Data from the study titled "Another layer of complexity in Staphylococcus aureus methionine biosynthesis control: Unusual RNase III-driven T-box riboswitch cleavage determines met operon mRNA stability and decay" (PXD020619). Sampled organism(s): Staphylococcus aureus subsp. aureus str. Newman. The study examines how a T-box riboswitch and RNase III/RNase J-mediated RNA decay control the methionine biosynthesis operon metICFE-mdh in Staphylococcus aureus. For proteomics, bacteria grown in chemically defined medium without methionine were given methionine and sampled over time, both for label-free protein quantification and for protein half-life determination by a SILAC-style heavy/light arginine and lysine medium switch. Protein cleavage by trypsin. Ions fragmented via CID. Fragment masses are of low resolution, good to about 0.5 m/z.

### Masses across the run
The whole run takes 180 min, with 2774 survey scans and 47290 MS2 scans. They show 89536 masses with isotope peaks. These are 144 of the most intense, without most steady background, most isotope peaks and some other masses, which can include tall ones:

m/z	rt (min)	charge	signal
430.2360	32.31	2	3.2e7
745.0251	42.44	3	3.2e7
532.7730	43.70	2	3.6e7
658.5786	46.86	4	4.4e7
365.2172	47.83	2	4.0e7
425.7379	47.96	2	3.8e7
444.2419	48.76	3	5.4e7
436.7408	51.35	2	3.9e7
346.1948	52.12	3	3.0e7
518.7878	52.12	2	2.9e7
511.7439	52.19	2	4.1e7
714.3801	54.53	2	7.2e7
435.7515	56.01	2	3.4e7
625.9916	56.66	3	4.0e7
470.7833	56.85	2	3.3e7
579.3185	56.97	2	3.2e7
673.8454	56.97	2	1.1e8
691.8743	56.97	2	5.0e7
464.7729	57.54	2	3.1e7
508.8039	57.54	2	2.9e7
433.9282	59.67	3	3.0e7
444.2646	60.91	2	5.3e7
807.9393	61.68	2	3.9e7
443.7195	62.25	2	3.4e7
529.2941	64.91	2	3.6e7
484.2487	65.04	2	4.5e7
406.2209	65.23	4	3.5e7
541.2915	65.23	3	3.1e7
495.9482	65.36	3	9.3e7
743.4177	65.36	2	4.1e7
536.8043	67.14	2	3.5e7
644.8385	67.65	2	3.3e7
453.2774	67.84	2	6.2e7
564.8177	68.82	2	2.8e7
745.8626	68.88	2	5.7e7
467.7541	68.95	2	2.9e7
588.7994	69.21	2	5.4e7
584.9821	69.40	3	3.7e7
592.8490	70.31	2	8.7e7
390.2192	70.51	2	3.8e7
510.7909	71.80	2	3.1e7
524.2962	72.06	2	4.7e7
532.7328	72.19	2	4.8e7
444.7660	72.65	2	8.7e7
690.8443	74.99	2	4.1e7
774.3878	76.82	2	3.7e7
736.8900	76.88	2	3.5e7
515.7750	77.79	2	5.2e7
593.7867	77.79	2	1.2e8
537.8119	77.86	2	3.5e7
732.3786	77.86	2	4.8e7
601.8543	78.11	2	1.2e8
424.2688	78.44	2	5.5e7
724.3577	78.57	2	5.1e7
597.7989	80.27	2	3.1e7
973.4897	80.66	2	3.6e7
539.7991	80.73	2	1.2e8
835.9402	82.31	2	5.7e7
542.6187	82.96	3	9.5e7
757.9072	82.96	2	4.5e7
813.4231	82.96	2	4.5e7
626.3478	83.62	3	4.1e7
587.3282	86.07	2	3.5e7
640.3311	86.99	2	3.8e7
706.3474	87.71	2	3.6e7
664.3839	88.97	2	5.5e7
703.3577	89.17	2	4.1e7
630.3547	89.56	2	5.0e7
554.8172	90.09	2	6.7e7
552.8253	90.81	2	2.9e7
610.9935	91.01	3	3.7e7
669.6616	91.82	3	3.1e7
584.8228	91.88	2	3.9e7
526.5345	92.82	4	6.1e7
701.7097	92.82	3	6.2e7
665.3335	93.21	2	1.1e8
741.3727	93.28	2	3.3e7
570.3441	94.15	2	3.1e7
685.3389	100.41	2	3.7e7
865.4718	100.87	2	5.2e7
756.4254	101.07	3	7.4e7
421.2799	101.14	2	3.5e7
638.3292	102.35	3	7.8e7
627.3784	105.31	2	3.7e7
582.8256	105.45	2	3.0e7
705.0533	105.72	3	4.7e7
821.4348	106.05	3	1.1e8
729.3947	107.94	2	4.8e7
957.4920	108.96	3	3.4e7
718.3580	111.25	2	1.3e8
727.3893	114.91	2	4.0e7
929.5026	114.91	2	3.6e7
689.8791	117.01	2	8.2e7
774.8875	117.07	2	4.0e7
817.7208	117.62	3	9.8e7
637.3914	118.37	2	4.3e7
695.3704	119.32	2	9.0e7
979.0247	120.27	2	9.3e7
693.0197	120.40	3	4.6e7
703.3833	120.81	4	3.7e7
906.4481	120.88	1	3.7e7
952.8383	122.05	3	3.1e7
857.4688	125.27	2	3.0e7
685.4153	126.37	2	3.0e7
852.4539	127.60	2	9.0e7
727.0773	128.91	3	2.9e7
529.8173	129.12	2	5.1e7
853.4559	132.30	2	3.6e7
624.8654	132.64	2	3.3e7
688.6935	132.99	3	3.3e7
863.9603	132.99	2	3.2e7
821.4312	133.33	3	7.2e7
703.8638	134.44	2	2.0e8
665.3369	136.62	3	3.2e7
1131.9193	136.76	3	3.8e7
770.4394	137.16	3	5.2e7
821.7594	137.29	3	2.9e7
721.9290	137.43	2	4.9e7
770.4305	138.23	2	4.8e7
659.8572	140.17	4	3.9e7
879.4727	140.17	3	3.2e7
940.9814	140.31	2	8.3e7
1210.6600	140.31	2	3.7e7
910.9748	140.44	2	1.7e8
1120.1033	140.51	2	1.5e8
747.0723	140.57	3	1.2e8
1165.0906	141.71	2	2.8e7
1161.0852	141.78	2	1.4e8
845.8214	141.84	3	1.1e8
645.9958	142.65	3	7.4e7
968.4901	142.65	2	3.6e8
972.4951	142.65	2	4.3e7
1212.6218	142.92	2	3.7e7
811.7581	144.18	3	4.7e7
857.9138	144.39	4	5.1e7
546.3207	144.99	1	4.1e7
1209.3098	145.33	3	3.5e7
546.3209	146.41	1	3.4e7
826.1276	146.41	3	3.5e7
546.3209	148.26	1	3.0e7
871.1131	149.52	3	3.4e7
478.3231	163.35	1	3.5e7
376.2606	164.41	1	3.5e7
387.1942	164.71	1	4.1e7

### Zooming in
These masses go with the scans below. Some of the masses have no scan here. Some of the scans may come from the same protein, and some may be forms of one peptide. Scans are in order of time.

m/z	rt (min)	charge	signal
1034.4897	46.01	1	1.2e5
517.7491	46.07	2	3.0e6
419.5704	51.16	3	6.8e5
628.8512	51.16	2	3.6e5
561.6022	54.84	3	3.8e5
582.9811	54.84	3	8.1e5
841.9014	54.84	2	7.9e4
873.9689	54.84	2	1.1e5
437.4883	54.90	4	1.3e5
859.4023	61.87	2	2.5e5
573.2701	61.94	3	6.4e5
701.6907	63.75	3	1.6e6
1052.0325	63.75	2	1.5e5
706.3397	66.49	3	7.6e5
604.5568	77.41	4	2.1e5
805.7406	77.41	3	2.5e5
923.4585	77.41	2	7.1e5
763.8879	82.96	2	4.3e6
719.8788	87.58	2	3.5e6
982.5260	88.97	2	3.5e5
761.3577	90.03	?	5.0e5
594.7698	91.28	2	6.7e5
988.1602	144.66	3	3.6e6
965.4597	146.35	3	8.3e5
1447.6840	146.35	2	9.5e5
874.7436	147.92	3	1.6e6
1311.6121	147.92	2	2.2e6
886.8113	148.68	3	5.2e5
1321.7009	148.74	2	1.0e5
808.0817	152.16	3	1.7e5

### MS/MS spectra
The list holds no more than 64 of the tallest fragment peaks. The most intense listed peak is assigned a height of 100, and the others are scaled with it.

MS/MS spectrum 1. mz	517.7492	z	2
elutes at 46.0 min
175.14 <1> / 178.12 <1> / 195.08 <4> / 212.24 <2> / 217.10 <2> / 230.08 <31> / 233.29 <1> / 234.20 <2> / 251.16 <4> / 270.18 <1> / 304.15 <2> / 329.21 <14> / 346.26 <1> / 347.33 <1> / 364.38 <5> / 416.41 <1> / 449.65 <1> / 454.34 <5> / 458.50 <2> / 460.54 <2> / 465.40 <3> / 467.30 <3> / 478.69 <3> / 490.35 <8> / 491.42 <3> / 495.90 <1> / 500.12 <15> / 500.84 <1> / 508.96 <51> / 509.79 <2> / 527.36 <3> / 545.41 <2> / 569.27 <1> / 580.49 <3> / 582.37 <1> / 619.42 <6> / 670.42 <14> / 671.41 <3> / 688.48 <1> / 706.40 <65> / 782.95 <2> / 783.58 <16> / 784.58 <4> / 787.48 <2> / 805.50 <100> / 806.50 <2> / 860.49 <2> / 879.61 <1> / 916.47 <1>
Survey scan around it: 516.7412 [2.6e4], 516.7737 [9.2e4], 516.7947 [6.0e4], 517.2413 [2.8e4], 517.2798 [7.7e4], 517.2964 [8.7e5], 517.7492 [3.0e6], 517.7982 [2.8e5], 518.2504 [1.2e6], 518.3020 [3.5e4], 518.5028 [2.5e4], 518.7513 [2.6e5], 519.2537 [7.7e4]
Interpreted peaks: {"304.15": "y(2)", "490.35": "y(3)", "619.42": "y(4)", "706.40": "y(5)", "805.50": "y(6)", "467.30": "y(7)^2", "230.08": "b(2)", "329.21": "b(3)", "860.49": "b(7)", "212.24": "b(2)-H2O", "527.36": "b(5)-H2O", "508.96": "precursor-H2O^2", "491.42": "y(3) M+1", "806.50": "y(6) M+1"}
Proposed sequence: TQVSEWER (confidence 0.99)
From: Glutamine synthetase (glnA, P0A040)

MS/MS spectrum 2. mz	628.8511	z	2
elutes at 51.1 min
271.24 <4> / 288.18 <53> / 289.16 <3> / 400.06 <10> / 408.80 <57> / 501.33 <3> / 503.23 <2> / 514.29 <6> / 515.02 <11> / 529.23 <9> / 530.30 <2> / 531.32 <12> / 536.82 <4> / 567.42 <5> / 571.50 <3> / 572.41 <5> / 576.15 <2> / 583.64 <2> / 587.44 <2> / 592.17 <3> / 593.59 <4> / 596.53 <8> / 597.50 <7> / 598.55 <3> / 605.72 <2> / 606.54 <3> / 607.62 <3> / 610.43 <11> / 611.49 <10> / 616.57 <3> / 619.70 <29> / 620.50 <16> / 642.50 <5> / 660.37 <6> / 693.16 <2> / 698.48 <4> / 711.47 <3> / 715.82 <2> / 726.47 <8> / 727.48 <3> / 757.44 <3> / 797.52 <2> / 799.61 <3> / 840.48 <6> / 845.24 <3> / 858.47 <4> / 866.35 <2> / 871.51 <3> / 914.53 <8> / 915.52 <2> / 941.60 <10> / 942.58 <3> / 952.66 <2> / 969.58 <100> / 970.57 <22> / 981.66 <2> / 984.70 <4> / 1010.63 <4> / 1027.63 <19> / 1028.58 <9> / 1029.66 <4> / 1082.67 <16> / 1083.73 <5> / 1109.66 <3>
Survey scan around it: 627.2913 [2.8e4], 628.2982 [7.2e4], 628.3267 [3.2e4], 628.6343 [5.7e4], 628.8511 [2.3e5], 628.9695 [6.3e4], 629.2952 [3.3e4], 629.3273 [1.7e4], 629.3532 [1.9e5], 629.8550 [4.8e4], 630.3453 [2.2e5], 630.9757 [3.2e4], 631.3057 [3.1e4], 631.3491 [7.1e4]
Interpreted peaks: {"288.18": "y(2)", "531.32": "y(4)", "660.37": "y(5)", "408.80": "y(6)^2", "726.47": "b(6)", "840.48": "b(7)", "969.58": "b(8)", "1082.67": "b(9)", "271.24": "y(2)-NH3", "914.53": "y(7)-NH3", "1027.63": "y(8)-NH3", "698.48": "a(6)", "941.60": "a(8)", "619.70": "precursor-H2O^2", "727.48": "b(6) M+1", "915.52": "y(7)-NH3 M+1", "970.57": "b(8) M+1", "1028.58": "y(8)-NH3 M+1", "1083.73": "b(9) M+1"}
Proposed sequence: LVIDRENEIR (confidence 0.99)
From: DNA topoisomerase 1 (topA, Q99UM1)

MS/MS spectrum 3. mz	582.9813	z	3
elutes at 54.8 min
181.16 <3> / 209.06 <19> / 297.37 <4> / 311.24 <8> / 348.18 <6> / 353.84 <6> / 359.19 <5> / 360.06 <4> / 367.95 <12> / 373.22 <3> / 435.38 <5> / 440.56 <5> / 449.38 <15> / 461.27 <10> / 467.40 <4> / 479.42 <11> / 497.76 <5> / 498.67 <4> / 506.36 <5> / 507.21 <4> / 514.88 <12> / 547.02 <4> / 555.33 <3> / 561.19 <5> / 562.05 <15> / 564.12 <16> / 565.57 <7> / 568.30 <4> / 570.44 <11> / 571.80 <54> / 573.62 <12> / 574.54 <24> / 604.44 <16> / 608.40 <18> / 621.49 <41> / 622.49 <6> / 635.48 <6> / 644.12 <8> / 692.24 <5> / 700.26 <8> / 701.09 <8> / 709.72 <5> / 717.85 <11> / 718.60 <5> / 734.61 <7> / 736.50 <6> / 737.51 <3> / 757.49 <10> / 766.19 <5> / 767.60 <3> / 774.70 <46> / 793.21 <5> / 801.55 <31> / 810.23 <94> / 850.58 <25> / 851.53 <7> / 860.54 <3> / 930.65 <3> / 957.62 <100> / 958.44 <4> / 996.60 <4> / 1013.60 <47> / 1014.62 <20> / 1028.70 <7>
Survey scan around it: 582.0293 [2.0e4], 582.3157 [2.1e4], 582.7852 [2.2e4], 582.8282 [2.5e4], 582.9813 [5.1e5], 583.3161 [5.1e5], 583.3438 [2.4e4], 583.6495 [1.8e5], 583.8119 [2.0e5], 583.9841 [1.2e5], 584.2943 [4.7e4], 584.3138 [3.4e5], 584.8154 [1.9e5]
Interpreted peaks: {"348.18": "y(3)", "461.27": "y(4)", "608.40": "y(5)", "736.50": "y(6)", "850.58": "y(7)", "1013.60": "y(8)", "564.12": "y(9)^2", "717.85": "y(12)^2", "774.70": "y(13)^2", "810.23": "y(14)^2", "621.49": "b(6)", "734.61": "b(7)", "367.95": "b(7)^2", "449.38": "b(8)^2", "506.36": "b(9)^2", "570.44": "b(10)^2", "644.12": "b(11)^2", "700.26": "b(12)^2", "757.49": "b(13)^2", "604.44": "b(6)-NH3", "622.49": "b(6) M+1", "737.51": "y(6) M+1", "851.53": "y(7) M+1", "1014.62": "y(8) M+1"}
Proposed sequence: KALGNHIYNQFINSK (confidence 0.99)
From: Glutamine synthetase (glnA, P0A040)

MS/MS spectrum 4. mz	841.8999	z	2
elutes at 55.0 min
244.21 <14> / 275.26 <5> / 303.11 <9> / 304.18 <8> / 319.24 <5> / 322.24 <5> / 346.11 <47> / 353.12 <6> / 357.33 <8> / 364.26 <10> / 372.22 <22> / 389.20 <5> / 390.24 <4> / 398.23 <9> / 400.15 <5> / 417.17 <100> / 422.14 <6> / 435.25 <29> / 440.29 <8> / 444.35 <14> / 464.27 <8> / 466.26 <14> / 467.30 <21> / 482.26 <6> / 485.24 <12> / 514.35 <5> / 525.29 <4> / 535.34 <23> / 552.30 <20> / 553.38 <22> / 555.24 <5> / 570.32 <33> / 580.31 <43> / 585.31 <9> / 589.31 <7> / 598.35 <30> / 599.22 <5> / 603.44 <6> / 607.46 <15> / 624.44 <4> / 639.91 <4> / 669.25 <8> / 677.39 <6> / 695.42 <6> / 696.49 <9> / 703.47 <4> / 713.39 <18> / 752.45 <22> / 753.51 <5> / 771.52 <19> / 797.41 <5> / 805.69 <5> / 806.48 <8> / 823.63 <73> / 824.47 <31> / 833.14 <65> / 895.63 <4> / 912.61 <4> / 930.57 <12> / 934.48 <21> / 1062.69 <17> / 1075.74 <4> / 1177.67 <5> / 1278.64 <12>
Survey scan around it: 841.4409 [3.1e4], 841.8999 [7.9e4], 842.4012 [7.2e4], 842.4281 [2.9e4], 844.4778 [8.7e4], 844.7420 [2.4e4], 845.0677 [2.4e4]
Interpreted peaks: {"585.31": "y(5)", "771.52": "y(7)", "934.48": "y(8)", "1062.69": "y(9)", "1177.67": "y(10)", "589.31": "y(10)^2", "1278.64": "y(11)", "639.91": "y(11)^2", "912.61": "b(7)", "275.26": "b(2)-NH3", "603.44": "b(5)-H2O", "895.63": "b(7)-NH3", "696.49": "y(12)^2 or y(6)-H2O", "833.14": "precursor-H2O^2"}
Proposed sequence: QYITDKYGESYTSK (confidence 0.99)
From: DNA topoisomerase 1 (topA, Q99UM1)

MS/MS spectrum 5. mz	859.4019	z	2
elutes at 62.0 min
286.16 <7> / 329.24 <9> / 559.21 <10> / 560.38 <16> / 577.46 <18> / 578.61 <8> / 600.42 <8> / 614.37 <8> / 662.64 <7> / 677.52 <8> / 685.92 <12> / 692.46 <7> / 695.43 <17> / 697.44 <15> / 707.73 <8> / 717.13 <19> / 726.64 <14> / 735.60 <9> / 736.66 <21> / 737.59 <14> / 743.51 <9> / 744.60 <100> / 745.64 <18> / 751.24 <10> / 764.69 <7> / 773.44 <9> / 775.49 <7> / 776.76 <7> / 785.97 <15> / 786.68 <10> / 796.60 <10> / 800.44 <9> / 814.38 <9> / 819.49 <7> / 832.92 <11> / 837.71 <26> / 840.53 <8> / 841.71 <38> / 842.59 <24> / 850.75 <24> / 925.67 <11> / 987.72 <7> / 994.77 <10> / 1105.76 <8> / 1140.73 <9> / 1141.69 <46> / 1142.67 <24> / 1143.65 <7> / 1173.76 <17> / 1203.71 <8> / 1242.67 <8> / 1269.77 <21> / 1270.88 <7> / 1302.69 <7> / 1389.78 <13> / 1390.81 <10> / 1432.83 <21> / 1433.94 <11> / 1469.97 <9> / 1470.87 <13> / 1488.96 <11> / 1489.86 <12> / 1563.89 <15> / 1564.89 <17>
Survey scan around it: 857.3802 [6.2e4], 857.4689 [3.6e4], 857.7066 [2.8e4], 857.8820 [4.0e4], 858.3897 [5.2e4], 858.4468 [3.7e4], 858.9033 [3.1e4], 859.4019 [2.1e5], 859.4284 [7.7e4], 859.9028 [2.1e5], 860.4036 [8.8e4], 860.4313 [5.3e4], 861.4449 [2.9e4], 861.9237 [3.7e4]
Compared with scan 1, the neutral mass is about 683.31 Da heavier. The peaks in common include that scan's b(3). Moved by the same mass: that scan's y(2) to 987.72 (y(7) here), y(3) to 1173.76 (y(8) here), y(4) to 1302.69 (y(9) here), y(5) to 1389.78 (y(10) here), y(6) to 1488.96 (y(11) here).
Interpreted peaks: {"286.16": "y(2)", "577.46": "y(4)", "692.46": "y(5)", "987.72": "y(7)", "1173.76": "y(8)", "1302.69": "y(9)", "1389.78": "y(10)", "695.43": "y(10)^2", "1488.96": "y(11)", "329.24": "b(3)", "1141.69": "b(9)", "1269.77": "b(10)", "1432.83": "b(11)", "717.13": "b(11)^2", "1563.89": "b(12)", "560.38": "y(4)-NH3", "1470.87": "y(11)-H2O", "850.75": "precursor-H2O^2", "578.61": "y(4) M+1", "1142.67": "b(9) M+1", "1270.88": "b(10) M+1", "1390.81": "y(10) M+1", "1433.94": "b(11) M+1", "1489.86": "y(11) M+1", "1564.89": "b(12) M+1"}
Proposed sequence: TQVSEWER[Label:13C(6)15N(4)]DQYMK[Label:13C(6)15N(2)] (confidence 0.99)
From: Glutamine synthetase (glnA, P0A040)

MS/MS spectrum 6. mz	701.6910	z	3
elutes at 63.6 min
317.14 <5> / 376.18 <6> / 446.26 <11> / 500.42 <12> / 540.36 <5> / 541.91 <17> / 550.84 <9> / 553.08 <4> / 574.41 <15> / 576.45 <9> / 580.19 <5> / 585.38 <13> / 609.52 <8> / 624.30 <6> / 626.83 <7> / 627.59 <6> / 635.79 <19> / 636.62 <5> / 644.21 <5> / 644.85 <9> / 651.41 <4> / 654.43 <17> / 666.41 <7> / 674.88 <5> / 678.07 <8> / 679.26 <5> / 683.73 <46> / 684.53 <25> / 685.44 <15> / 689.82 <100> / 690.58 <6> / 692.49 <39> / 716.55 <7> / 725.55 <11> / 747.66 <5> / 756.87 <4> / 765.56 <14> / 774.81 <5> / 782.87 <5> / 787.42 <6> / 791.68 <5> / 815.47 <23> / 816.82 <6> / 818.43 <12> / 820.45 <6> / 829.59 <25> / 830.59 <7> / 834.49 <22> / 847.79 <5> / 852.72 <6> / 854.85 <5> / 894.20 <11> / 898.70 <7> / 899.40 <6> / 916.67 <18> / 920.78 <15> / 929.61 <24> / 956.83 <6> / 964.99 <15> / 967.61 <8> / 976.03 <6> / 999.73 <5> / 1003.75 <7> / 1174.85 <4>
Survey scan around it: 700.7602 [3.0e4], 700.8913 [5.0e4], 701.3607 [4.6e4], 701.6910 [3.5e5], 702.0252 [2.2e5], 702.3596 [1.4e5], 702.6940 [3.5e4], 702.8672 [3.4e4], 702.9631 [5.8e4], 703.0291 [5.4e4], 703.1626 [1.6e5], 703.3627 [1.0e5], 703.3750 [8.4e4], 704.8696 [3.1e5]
Interpreted peaks: {"317.14": "y(3)", "446.26": "y(4)", "574.41": "y(5)", "815.47": "y(7)", "916.67": "y(8)", "1003.75": "y(9)", "553.08": "y(10)^2", "725.55": "y(13)^2", "540.36": "b(5)", "654.43": "b(6)", "999.73": "b(9)", "500.42": "b(9)^2", "550.84": "b(10)^2", "644.85": "b(12)^2", "765.56": "b(14)^2", "829.59": "b(15)^2", "894.20": "b(16)^2", "929.61": "b(17)^2", "964.99": "b(18)^2", "541.91": "b(10)-H2O^2", "585.38": "b(11)-H2O^2", "692.49": "b(13)-H2O^2", "920.78": "b(17)-H2O^2"}
Proposed sequence: TRNPANPFTTSTLQQEAAR (confidence 0.99)
From: DNA topoisomerase 1 (topA, Q99UM1)

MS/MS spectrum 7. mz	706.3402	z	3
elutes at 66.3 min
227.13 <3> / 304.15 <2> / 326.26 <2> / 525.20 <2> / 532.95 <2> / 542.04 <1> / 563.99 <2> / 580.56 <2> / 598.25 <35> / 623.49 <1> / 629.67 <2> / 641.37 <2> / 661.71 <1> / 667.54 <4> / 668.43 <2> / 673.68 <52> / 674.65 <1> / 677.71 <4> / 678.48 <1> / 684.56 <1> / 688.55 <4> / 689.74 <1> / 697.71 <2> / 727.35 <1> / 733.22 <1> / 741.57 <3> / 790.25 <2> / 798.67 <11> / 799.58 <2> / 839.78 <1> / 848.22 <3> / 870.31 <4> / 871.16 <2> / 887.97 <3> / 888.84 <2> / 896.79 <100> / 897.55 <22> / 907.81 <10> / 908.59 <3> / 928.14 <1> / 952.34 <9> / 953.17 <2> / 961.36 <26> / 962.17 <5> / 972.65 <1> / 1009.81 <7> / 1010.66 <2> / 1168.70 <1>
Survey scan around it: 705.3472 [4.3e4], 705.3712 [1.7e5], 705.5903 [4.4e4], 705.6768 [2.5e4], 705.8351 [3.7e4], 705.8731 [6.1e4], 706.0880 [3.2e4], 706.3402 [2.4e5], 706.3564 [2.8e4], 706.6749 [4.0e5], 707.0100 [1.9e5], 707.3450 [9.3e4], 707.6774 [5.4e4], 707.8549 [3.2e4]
Interpreted peaks: {"304.15": "y(2)", "563.99": "y(8)^2", "677.71": "y(10)^2", "741.57": "y(11)^2", "798.67": "y(12)^2", "848.22": "y(13)^2", "896.79": "y(14)^2", "598.25": "y(14)^3", "961.36": "y(15)^2", "1009.81": "y(16)^2", "673.68": "y(16)^3", "907.81": "b(15)^2", "952.34": "y(15)-H2O^2 or y(15)-NH3^2"}
Proposed sequence: VPEPVNQNIYEMNREER (confidence 0.99)
From: Glutamine synthetase (glnA, P0A040)

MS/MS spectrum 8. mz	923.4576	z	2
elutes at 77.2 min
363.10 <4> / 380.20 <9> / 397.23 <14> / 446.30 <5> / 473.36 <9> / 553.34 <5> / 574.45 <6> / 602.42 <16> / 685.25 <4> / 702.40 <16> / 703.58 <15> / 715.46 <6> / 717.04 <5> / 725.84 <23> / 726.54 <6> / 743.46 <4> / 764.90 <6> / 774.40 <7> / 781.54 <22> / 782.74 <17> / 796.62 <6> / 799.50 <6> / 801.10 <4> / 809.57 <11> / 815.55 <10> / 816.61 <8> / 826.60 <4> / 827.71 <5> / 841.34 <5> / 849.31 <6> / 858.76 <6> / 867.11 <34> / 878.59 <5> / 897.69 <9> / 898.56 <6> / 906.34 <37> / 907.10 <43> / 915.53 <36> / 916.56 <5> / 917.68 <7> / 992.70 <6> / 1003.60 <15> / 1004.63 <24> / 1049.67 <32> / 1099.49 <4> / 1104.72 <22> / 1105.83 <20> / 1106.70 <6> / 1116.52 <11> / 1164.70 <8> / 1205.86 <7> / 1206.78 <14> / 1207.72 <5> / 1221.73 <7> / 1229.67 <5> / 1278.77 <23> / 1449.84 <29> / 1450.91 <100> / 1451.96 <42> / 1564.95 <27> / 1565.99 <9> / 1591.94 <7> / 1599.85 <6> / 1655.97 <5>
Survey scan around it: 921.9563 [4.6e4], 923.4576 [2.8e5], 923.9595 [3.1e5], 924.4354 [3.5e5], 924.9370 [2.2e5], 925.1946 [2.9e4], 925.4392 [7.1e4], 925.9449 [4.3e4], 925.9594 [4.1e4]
Compared with scan 6, this peptide measures about 257.15 Da lighter. Recurring here: that scan's y(4), y(5), y(7), y(9) and y(13)^2. Shifted by that mass: that scan's b(6) to 397.23 (b(4) here).
Interpreted peaks: {"446.30": "y(4)", "574.45": "y(5)", "702.40": "y(6)", "815.55": "y(7)", "1003.60": "y(9)", "1104.72": "y(10)", "1449.84": "y(13)", "725.84": "y(13)^2", "397.23": "b(4)", "380.20": "b(4)-NH3", "826.60": "b(8)-NH3"}
Proposed sequence: NPANPFTTSTLQQEAAR (confidence 0.99)
From: DNA topoisomerase 1 (topA, Q99UM1)

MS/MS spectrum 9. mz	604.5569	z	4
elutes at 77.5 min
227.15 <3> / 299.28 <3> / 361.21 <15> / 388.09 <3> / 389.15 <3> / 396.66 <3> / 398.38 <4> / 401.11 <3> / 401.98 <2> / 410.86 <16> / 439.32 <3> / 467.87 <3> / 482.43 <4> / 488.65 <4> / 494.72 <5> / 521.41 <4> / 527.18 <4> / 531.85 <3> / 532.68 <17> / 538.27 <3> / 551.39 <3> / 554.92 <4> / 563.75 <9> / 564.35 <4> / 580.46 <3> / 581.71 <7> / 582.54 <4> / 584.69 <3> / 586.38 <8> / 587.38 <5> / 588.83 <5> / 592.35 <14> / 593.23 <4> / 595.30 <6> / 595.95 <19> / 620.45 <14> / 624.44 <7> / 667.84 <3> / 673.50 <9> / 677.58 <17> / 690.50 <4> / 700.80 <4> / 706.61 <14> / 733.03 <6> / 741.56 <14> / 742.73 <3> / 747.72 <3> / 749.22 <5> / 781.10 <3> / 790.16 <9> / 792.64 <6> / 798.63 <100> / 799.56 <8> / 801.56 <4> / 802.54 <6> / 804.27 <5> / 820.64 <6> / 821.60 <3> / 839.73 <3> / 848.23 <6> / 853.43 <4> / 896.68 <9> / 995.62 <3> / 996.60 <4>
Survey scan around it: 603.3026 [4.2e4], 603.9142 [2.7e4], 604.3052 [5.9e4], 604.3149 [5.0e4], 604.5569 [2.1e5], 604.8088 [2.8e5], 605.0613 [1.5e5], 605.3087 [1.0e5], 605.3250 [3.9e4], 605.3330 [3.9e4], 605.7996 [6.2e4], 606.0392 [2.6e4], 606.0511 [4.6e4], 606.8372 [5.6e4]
Compared with scan 7, this peptide measures about 298.20 Da heavier. Shared peaks include scan 7's y(8)^2, y(10)^2, y(11)^2, y(12)^2, y(14)^2 and y(16)^3.
Interpreted peaks: {"563.75": "y(8)^2", "620.45": "y(9)^2", "677.58": "y(10)^2", "741.56": "y(11)^2", "798.63": "y(12)^2", "532.68": "y(12)^3", "896.68": "y(14)^2", "673.50": "y(16)^3", "706.61": "y(17)^3", "299.28": "b(2)", "398.38": "b(3)", "624.44": "b(5)", "361.21": "b(6)^2", "820.64": "b(7)", "410.86": "b(7)^2", "531.85": "b(9)^2", "588.83": "b(10)^2", "821.60": "b(7) M+1"}
Proposed sequence: [Carbamidomethyl]-LKVPEPVNQNIYEMNREER (confidence 0.85) / anything else (confidence 0.15)
From: Glutamine synthetase (glnA, P0A040)

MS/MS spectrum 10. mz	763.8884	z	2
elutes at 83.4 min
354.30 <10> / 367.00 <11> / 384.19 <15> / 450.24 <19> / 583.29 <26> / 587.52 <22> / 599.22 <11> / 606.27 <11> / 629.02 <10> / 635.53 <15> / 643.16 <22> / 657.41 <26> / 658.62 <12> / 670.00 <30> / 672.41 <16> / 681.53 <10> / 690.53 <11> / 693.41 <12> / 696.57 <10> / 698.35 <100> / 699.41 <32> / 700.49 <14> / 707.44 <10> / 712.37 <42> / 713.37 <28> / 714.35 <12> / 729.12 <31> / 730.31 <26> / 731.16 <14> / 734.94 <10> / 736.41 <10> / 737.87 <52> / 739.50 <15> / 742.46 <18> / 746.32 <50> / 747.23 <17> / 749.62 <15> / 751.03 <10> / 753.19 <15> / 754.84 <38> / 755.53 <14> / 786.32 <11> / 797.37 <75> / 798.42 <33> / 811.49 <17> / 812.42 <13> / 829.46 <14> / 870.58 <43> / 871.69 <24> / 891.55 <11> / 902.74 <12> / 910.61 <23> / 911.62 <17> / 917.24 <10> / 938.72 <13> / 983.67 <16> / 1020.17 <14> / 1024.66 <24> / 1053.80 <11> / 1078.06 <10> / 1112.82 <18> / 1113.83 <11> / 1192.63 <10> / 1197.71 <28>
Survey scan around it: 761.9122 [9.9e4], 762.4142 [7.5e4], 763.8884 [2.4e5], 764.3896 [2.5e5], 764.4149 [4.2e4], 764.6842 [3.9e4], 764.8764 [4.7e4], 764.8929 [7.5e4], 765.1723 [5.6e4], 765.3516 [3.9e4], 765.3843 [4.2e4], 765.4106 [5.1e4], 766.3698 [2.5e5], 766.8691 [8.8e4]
Interpreted peaks: {"384.19": "y(3)", "583.29": "y(5)", "698.35": "y(6)", "797.37": "y(7)", "910.61": "y(8)", "1024.66": "y(9)", "829.46": "b(7)", "599.22": "b(5)-H2O", "712.37": "b(6)-H2O", "754.84": "precursor-H2O^2", "699.41": "y(6) M+1", "798.42": "y(7) M+1", "911.62": "y(8) M+1"}
Proposed sequence: EIEMNLVDAQQAR[Label:13C(6)15N(4)] (confidence 0.90)
From: DNA topoisomerase 1 (topA, Q99UM1)

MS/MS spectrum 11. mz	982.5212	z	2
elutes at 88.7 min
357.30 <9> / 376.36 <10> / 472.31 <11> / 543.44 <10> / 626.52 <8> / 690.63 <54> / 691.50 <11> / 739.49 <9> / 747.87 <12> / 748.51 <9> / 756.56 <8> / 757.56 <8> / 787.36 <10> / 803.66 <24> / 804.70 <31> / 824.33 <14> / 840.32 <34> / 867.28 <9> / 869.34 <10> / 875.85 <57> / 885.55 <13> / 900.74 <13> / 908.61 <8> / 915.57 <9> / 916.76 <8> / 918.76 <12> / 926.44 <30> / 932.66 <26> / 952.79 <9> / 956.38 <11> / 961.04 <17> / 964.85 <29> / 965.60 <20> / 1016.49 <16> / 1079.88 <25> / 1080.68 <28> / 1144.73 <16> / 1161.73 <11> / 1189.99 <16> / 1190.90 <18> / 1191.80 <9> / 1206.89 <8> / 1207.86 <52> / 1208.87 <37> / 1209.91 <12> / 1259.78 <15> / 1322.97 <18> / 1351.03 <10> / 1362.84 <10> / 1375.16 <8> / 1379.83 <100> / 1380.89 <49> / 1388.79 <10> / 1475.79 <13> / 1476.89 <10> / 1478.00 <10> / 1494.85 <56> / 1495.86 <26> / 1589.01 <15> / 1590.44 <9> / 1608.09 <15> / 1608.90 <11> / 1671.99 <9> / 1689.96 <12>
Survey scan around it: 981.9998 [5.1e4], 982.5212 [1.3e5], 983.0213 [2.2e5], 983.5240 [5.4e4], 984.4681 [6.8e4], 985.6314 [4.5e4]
Interpreted peaks: {"376.36": "y(3)", "690.63": "y(6)", "803.66": "y(7)", "932.66": "y(8)", "1079.88": "y(9)", "1207.86": "y(10)", "1322.97": "y(11)", "1379.83": "y(12)", "1494.85": "y(13)", "1608.09": "y(14)", "804.70": "y(14)^2", "840.32": "y(15)^2", "875.85": "y(16)^2", "926.44": "y(17)^2", "357.30": "b(4)", "757.56": "b(8)", "885.55": "b(9)", "1161.73": "b(11)", "1589.01": "b(15)", "1689.96": "b(16)", "1190.90": "y(10)-NH3", "1362.84": "y(12)-NH3", "739.49": "b(8)-H2O", "1144.73": "b(11)-NH3", "1671.99": "b(16)-H2O", "691.50": "y(6) M+1", "1191.80": "y(10)-NH3 M+1", "1208.87": "y(10) M+1", "1380.89": "y(12) M+1", "1495.86": "y(13) M+1", "1608.90": "y(14) M+1"}
Proposed sequence: ITAALDGDQFEITNVTKK (confidence 0.99)
From: DNA topoisomerase 1 (topA, Q99UM1)

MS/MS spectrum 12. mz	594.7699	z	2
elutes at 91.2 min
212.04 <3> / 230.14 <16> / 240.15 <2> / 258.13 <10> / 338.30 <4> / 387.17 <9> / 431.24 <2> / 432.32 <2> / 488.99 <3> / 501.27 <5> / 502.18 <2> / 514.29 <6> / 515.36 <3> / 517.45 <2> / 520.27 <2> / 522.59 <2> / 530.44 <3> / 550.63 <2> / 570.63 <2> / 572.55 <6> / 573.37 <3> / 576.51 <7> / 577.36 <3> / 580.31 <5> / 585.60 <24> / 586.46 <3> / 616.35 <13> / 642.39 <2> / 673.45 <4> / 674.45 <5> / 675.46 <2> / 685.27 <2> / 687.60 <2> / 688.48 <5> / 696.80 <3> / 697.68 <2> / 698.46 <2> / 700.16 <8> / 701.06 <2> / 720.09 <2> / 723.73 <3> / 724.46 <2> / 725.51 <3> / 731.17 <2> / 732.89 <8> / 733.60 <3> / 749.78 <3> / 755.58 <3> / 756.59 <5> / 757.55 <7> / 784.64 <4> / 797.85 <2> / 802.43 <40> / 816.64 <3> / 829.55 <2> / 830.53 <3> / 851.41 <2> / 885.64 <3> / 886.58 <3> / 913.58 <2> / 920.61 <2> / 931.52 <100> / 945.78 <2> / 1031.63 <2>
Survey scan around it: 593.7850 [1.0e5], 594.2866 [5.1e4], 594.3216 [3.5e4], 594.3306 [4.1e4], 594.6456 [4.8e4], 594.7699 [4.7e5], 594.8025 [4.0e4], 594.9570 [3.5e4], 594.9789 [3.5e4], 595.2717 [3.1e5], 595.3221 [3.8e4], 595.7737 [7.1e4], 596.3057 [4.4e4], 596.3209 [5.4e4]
Interpreted peaks: {"338.30": "y(2)", "501.27": "y(3)", "616.35": "y(4)", "802.43": "y(5)", "931.52": "y(6)", "258.13": "b(2)", "387.17": "b(3)", "688.48": "b(5)", "851.41": "b(6)", "230.14": "a(2)", "585.60": "precursor-H2O^2", "502.18": "y(3) M+1"}
Proposed sequence: [Carbamidomethyl]-SIEWDYYR (confidence 0.85) / anything else (confidence 0.15)
From: Glutamine synthetase (glnA, P0A040)

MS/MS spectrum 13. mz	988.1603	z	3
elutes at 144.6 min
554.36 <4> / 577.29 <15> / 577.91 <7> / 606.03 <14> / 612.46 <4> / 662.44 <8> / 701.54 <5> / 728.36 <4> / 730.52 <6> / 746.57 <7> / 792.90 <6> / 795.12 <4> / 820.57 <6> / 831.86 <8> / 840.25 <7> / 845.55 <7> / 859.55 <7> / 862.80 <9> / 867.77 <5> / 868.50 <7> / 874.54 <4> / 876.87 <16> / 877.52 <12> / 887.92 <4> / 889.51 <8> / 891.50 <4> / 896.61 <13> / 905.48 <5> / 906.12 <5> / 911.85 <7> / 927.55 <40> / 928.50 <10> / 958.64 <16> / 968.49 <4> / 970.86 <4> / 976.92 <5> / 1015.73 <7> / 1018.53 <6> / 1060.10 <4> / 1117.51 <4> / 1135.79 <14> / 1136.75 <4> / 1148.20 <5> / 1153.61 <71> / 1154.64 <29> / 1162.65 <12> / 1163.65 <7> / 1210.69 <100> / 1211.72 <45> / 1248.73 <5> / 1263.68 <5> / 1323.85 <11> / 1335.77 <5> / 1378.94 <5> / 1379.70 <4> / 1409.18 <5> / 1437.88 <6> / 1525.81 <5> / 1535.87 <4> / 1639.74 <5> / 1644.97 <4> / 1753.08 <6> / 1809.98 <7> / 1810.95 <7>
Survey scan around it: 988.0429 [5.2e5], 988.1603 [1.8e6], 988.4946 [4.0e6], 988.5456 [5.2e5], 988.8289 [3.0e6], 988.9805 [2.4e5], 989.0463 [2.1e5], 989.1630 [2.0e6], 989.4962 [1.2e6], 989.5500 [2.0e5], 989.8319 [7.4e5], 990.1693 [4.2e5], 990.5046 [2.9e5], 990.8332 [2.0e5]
Interpreted peaks: {"554.36": "y(4)", "701.54": "y(5)", "927.55": "y(7)", "1153.61": "y(9)", "577.29": "y(9)^2", "1210.69": "y(10)", "606.03": "y(10)^2", "1323.85": "y(11)", "662.44": "y(11)^2", "1437.88": "y(12)", "730.52": "b(6)", "845.55": "b(7)", "958.64": "b(8)", "1015.73": "b(9)", "1162.65": "b(10)", "1263.68": "b(11)", "1525.81": "b(13)", "1639.74": "b(14)", "820.57": "b(14)^2", "1753.08": "b(15)", "876.87": "b(15)^2", "1809.98": "b(16)", "905.48": "b(16)^2", "1018.53": "b(18)^2", "1135.79": "y(9)-H2O", "896.61": "b(16)-H2O^2", "928.50": "y(7) M+1", "1154.64": "y(9) M+1", "1163.65": "b(10) M+1", "1211.72": "y(10) M+1", "1810.95": "b(16) M+1"}
Proposed sequence: VLKEMEDLGFTDFNLGPEPEFFLFK (confidence 0.99)
From: Glutamine synthetase (glnA, P0A040)

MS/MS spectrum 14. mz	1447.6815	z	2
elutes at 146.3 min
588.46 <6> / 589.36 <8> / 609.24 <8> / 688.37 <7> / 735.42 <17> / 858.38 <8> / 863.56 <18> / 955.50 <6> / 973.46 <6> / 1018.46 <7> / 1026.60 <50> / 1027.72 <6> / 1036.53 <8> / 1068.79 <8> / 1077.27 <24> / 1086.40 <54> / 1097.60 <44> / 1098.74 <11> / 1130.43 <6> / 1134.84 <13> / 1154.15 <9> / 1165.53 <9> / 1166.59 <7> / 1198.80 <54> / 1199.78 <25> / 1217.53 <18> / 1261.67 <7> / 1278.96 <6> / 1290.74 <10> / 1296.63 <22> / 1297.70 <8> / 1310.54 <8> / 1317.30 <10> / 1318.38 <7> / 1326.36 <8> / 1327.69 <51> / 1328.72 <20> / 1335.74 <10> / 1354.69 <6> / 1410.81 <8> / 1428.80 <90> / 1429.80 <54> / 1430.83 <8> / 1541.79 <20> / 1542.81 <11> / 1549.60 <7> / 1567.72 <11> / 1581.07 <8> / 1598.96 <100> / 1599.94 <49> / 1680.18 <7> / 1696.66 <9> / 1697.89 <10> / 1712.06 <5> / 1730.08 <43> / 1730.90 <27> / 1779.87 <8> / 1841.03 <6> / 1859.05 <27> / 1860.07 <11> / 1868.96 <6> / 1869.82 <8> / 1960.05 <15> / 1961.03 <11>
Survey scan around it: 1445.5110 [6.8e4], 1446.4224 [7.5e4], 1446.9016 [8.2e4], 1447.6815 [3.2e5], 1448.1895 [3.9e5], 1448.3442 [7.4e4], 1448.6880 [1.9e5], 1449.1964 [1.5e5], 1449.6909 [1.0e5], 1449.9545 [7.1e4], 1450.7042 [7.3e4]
Interpreted peaks: {"588.46": "y(6)", "735.42": "y(7)", "863.56": "y(8)", "1026.60": "y(9)", "1097.60": "y(10)", "1198.80": "y(11)", "1327.69": "y(12)", "1428.80": "y(13)", "1541.79": "y(14)", "1598.96": "y(15)", "1730.08": "y(16)", "1859.05": "y(17)", "1960.05": "y(18)", "1086.40": "y(20)^2", "1217.53": "y(22)^2", "1290.74": "y(23)^2", "1326.36": "y(24)^2", "609.24": "b(5)", "1036.53": "b(9)", "1165.53": "b(10)", "1296.63": "b(11)", "1567.72": "b(14)", "1696.66": "b(15)", "1868.96": "b(17)", "1410.81": "y(13)-H2O", "1581.07": "y(15)-H2O", "1712.06": "y(16)-H2O", "1841.03": "y(17)-H2O", "1077.27": "y(20)-H2O^2", "1134.84": "y(21)-H2O^2", "1317.30": "y(24)-H2O^2", "1018.46": "b(9)-H2O", "1335.74": "b(12)-H2O", "1549.60": "b(14)-H2O", "1779.87": "b(16)-H2O", "1027.72": "y(9) M+1", "1098.74": "y(10) M+1", "1166.59": "b(10) M+1", "1199.78": "y(11) M+1", "1297.70": "b(11) M+1", "1328.72": "y(12) M+1", "1429.80": "y(13) M+1", "1542.81": "y(14) M+1", "1599.94": "y(15) M+1", "1730.90": "y(16) M+1", "1860.07": "y(17) M+1", "1869.82": "b(17) M+1", "1961.03": "y(18) M+1"}
Proposed sequence: ENAFFDPNTEMGLTETAYQFTAGVLK (confidence 0.99)
From: Glutamine synthetase (glnA, P0A040)

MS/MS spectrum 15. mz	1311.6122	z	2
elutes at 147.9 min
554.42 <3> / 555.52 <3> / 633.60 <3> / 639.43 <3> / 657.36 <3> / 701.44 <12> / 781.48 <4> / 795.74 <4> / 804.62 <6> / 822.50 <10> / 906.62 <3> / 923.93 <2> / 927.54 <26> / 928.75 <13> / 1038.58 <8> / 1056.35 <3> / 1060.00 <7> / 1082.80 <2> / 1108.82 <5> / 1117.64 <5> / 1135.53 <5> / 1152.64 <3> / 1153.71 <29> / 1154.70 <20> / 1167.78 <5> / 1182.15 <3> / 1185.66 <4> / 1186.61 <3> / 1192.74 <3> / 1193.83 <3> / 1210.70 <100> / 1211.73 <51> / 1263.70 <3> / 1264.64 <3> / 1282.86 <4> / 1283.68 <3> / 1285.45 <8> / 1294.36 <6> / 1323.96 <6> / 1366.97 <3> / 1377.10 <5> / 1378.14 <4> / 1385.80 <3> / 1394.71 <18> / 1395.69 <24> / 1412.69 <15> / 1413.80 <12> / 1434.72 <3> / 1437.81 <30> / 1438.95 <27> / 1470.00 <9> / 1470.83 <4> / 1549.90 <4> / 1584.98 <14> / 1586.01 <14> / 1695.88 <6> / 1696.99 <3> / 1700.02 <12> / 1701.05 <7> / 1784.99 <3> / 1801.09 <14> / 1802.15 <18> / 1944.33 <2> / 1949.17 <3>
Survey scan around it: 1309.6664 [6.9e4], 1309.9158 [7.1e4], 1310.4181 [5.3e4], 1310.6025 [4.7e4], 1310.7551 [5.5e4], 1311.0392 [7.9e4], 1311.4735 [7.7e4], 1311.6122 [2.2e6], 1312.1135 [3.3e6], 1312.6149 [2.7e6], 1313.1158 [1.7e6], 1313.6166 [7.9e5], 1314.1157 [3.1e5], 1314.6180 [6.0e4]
Relative to scan 13, the neutral mass is about 340.25 Da lighter. The peaks in common include that scan's y(4), y(5), y(7), y(9), y(10), y(11) and y(12). Shifted by that mass: that scan's b(10) to 822.50 (b(7) here), b(13) to 1185.66 (b(10) here), b(15) to 1412.69 (b(12) here), b(16) to 1470.00 (b(13) here).
Interpreted peaks: {"554.42": "y(4)", "701.44": "y(5)", "927.54": "y(7)", "1153.71": "y(9)", "1210.70": "y(10)", "1323.96": "y(11)", "1437.81": "y(12)", "1584.98": "y(13)", "1700.02": "y(14)", "1801.09": "y(15)", "822.50": "b(7)", "1038.58": "b(9)", "1185.66": "b(10)", "1412.69": "b(12)", "1470.00": "b(13)", "1695.88": "b(15)", "1192.74": "y(10)-H2O", "1193.83": "y(10)-NH3", "657.36": "b(6)-H2O", "804.62": "b(7)-H2O", "1167.78": "b(10)-H2O", "1394.71": "b(12)-H2O", "1395.69": "b(12)-NH3", "1549.90": "b(14)-NH3", "1154.70": "y(9) M+1", "1186.61": "b(10) M+1", "1211.73": "y(10) M+1", "1413.80": "b(12) M+1", "1438.95": "y(12) M+1", "1470.83": "b(13) M+1", "1586.01": "y(13) M+1", "1696.99": "b(15) M+1", "1701.05": "y(14) M+1", "1802.15": "y(15) M+1"}
Proposed sequence: EMEDLGFTDFNLGPEPEFFLFK (confidence 0.99)
From: Glutamine synthetase (glnA, P0A040)

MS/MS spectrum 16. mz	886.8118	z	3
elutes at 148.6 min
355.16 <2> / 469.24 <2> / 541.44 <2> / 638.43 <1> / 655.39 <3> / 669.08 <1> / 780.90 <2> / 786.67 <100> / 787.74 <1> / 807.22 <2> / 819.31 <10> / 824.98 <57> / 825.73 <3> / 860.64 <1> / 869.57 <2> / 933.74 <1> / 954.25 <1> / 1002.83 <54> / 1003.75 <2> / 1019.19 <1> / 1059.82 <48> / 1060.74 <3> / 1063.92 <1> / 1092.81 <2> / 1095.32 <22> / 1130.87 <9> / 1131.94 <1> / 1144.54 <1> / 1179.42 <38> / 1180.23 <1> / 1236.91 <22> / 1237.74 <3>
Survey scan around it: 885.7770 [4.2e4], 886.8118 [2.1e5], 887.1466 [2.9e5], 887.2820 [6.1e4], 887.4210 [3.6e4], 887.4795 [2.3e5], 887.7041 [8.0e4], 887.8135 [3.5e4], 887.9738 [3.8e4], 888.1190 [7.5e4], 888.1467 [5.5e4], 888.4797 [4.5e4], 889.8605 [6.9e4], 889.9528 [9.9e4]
Interpreted peaks: {"1002.83": "y(19)^2", "1059.82": "y(20)^2", "1095.32": "y(21)^2", "1130.87": "y(22)^2", "1179.42": "y(23)^2", "786.67": "y(23)^3", "1236.91": "y(24)^2", "824.98": "y(24)^3", "655.39": "b(7)"}
Proposed sequence: SVDPAANPYMALAAILEAGLDGIK[Label:13C(6)15N(2)]NK[Label:13C(6)15N(2)] (confidence 0.90)
From: Glutamine synthetase (glnA, P0A040)

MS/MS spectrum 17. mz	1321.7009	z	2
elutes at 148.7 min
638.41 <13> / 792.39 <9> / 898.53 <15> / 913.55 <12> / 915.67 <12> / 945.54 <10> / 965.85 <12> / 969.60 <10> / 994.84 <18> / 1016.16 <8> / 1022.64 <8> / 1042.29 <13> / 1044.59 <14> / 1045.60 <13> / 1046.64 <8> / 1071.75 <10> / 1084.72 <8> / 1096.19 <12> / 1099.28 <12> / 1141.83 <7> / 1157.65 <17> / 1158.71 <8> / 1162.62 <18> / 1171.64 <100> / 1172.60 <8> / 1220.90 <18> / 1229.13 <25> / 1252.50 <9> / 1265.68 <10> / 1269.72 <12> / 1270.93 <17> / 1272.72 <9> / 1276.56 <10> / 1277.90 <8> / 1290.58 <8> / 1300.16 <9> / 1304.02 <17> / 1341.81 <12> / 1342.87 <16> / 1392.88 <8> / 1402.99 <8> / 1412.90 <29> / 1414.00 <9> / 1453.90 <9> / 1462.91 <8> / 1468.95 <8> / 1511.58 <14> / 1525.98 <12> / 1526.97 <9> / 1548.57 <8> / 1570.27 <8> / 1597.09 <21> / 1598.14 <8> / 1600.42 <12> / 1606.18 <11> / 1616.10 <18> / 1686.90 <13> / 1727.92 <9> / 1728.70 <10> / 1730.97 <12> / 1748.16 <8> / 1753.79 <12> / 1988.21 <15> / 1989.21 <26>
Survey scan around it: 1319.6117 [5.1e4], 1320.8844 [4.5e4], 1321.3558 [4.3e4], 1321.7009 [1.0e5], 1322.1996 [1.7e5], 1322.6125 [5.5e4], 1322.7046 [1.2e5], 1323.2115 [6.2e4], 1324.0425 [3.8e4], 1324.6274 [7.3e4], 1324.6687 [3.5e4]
Interpreted peaks: {"915.67": "y(9)", "1044.59": "y(10)", "1157.65": "y(11)", "1270.93": "y(12)", "1341.81": "y(13)", "1412.90": "y(14)", "1525.98": "y(15)", "1597.09": "y(16)", "1988.21": "y(19)", "994.84": "y(19)^2", "638.41": "b(7)-NH3", "898.53": "b(9)-NH3 or y(9)-NH3", "1727.92": "b(17) or y(17)", "1158.71": "y(11) M+1", "1414.00": "y(14) M+1", "1526.97": "y(15) M+1", "1598.14": "y(16) M+1"}
Proposed sequence: SVDPAANPYMALAAILEAGLDGIKNK (confidence 0.99)
From: Glutamine synthetase (glnA, P0A040)

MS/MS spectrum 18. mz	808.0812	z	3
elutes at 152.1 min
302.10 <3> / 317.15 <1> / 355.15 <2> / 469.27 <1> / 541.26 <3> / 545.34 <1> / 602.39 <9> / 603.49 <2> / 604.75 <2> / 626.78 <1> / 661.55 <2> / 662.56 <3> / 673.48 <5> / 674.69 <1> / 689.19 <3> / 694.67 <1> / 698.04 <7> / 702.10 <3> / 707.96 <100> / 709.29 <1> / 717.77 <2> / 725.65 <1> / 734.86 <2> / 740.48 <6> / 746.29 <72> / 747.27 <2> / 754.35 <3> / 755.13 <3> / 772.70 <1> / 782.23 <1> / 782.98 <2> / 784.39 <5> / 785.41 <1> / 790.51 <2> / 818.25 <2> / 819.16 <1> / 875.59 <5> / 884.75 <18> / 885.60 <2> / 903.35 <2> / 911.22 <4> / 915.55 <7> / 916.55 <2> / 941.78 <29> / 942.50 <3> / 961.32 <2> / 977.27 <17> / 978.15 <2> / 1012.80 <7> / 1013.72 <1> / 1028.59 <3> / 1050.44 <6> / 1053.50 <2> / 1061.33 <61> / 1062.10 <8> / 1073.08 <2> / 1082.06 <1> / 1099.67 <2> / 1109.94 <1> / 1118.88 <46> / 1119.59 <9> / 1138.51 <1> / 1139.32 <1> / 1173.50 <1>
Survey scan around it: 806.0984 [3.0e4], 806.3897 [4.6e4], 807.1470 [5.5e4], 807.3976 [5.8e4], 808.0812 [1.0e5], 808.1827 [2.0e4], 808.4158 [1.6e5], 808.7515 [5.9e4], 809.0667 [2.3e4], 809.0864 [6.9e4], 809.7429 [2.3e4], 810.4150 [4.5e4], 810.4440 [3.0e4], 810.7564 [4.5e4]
Interpreted peaks: none
Proposed sequence: not identified

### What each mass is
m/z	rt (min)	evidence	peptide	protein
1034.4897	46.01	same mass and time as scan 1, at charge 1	TQVSEWER	glnA
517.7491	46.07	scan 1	TQVSEWER	glnA
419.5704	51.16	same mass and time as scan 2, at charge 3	LVIDRENEIR	topA
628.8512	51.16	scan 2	LVIDRENEIR	topA
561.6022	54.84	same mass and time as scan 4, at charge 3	QYITDKYGESYTSK	topA
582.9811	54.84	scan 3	KALGNHIYNQFINSK	glnA
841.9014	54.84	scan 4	QYITDKYGESYTSK	topA
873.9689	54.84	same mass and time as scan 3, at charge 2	KALGNHIYNQFINSK	glnA
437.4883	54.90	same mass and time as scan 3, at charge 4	KALGNHIYNQFINSK	glnA
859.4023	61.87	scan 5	TQVSEWER[Label:13C(6)15N(4)]DQYMK[Label:13C(6)15N(2)]	glnA
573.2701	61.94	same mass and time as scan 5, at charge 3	TQVSEWER[Label:13C(6)15N(4)]DQYMK[Label:13C(6)15N(2)]	glnA
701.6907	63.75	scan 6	TRNPANPFTTSTLQQEAAR	topA
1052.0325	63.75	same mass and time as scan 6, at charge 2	TRNPANPFTTSTLQQEAAR	topA
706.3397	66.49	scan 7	VPEPVNQNIYEMNREER	glnA
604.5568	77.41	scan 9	[Carbamidomethyl]-LKVPEPVNQNIYEMNREER	glnA
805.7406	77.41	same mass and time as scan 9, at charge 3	[Carbamidomethyl]-LKVPEPVNQNIYEMNREER	glnA
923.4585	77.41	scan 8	NPANPFTTSTLQQEAAR	topA
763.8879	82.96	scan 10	EIEMNLVDAQQAR[Label:13C(6)15N(4)]	topA
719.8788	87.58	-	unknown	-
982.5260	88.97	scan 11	ITAALDGDQFEITNVTKK	topA
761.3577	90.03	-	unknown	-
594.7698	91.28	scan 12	[Carbamidomethyl]-SIEWDYYR	glnA
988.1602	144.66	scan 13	VLKEMEDLGFTDFNLGPEPEFFLFK	glnA
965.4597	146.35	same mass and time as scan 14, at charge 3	ENAFFDPNTEMGLTETAYQFTAGVLK	glnA
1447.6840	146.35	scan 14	ENAFFDPNTEMGLTETAYQFTAGVLK	glnA
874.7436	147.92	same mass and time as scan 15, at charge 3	EMEDLGFTDFNLGPEPEFFLFK	glnA
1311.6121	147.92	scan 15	EMEDLGFTDFNLGPEPEFFLFK	glnA
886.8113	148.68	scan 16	SVDPAANPYMALAAILEAGLDGIK[Label:13C(6)15N(2)]NK[Label:13C(6)15N(2)]	glnA
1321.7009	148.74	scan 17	SVDPAANPYMALAAILEAGLDGIKNK	glnA
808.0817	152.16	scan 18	unknown	-

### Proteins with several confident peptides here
- Scans 1, 3, 5, 7, 9, 12, 13, 14, 15, 16 and 17: 10 peptides of Glutamine synthetase (glnA, P0A040). These scans cover residues 117-141, 257-282, 338-382 and 409-444 of its 446 residues.
- Scans 2, 4, 6, 8, 10 and 11: 6 peptides of DNA topoisomerase 1 (topA, Q99UM1). These scans cover residues 127-139, 174-183, 227-244, 247-265 and 316-329 of its 689 residues.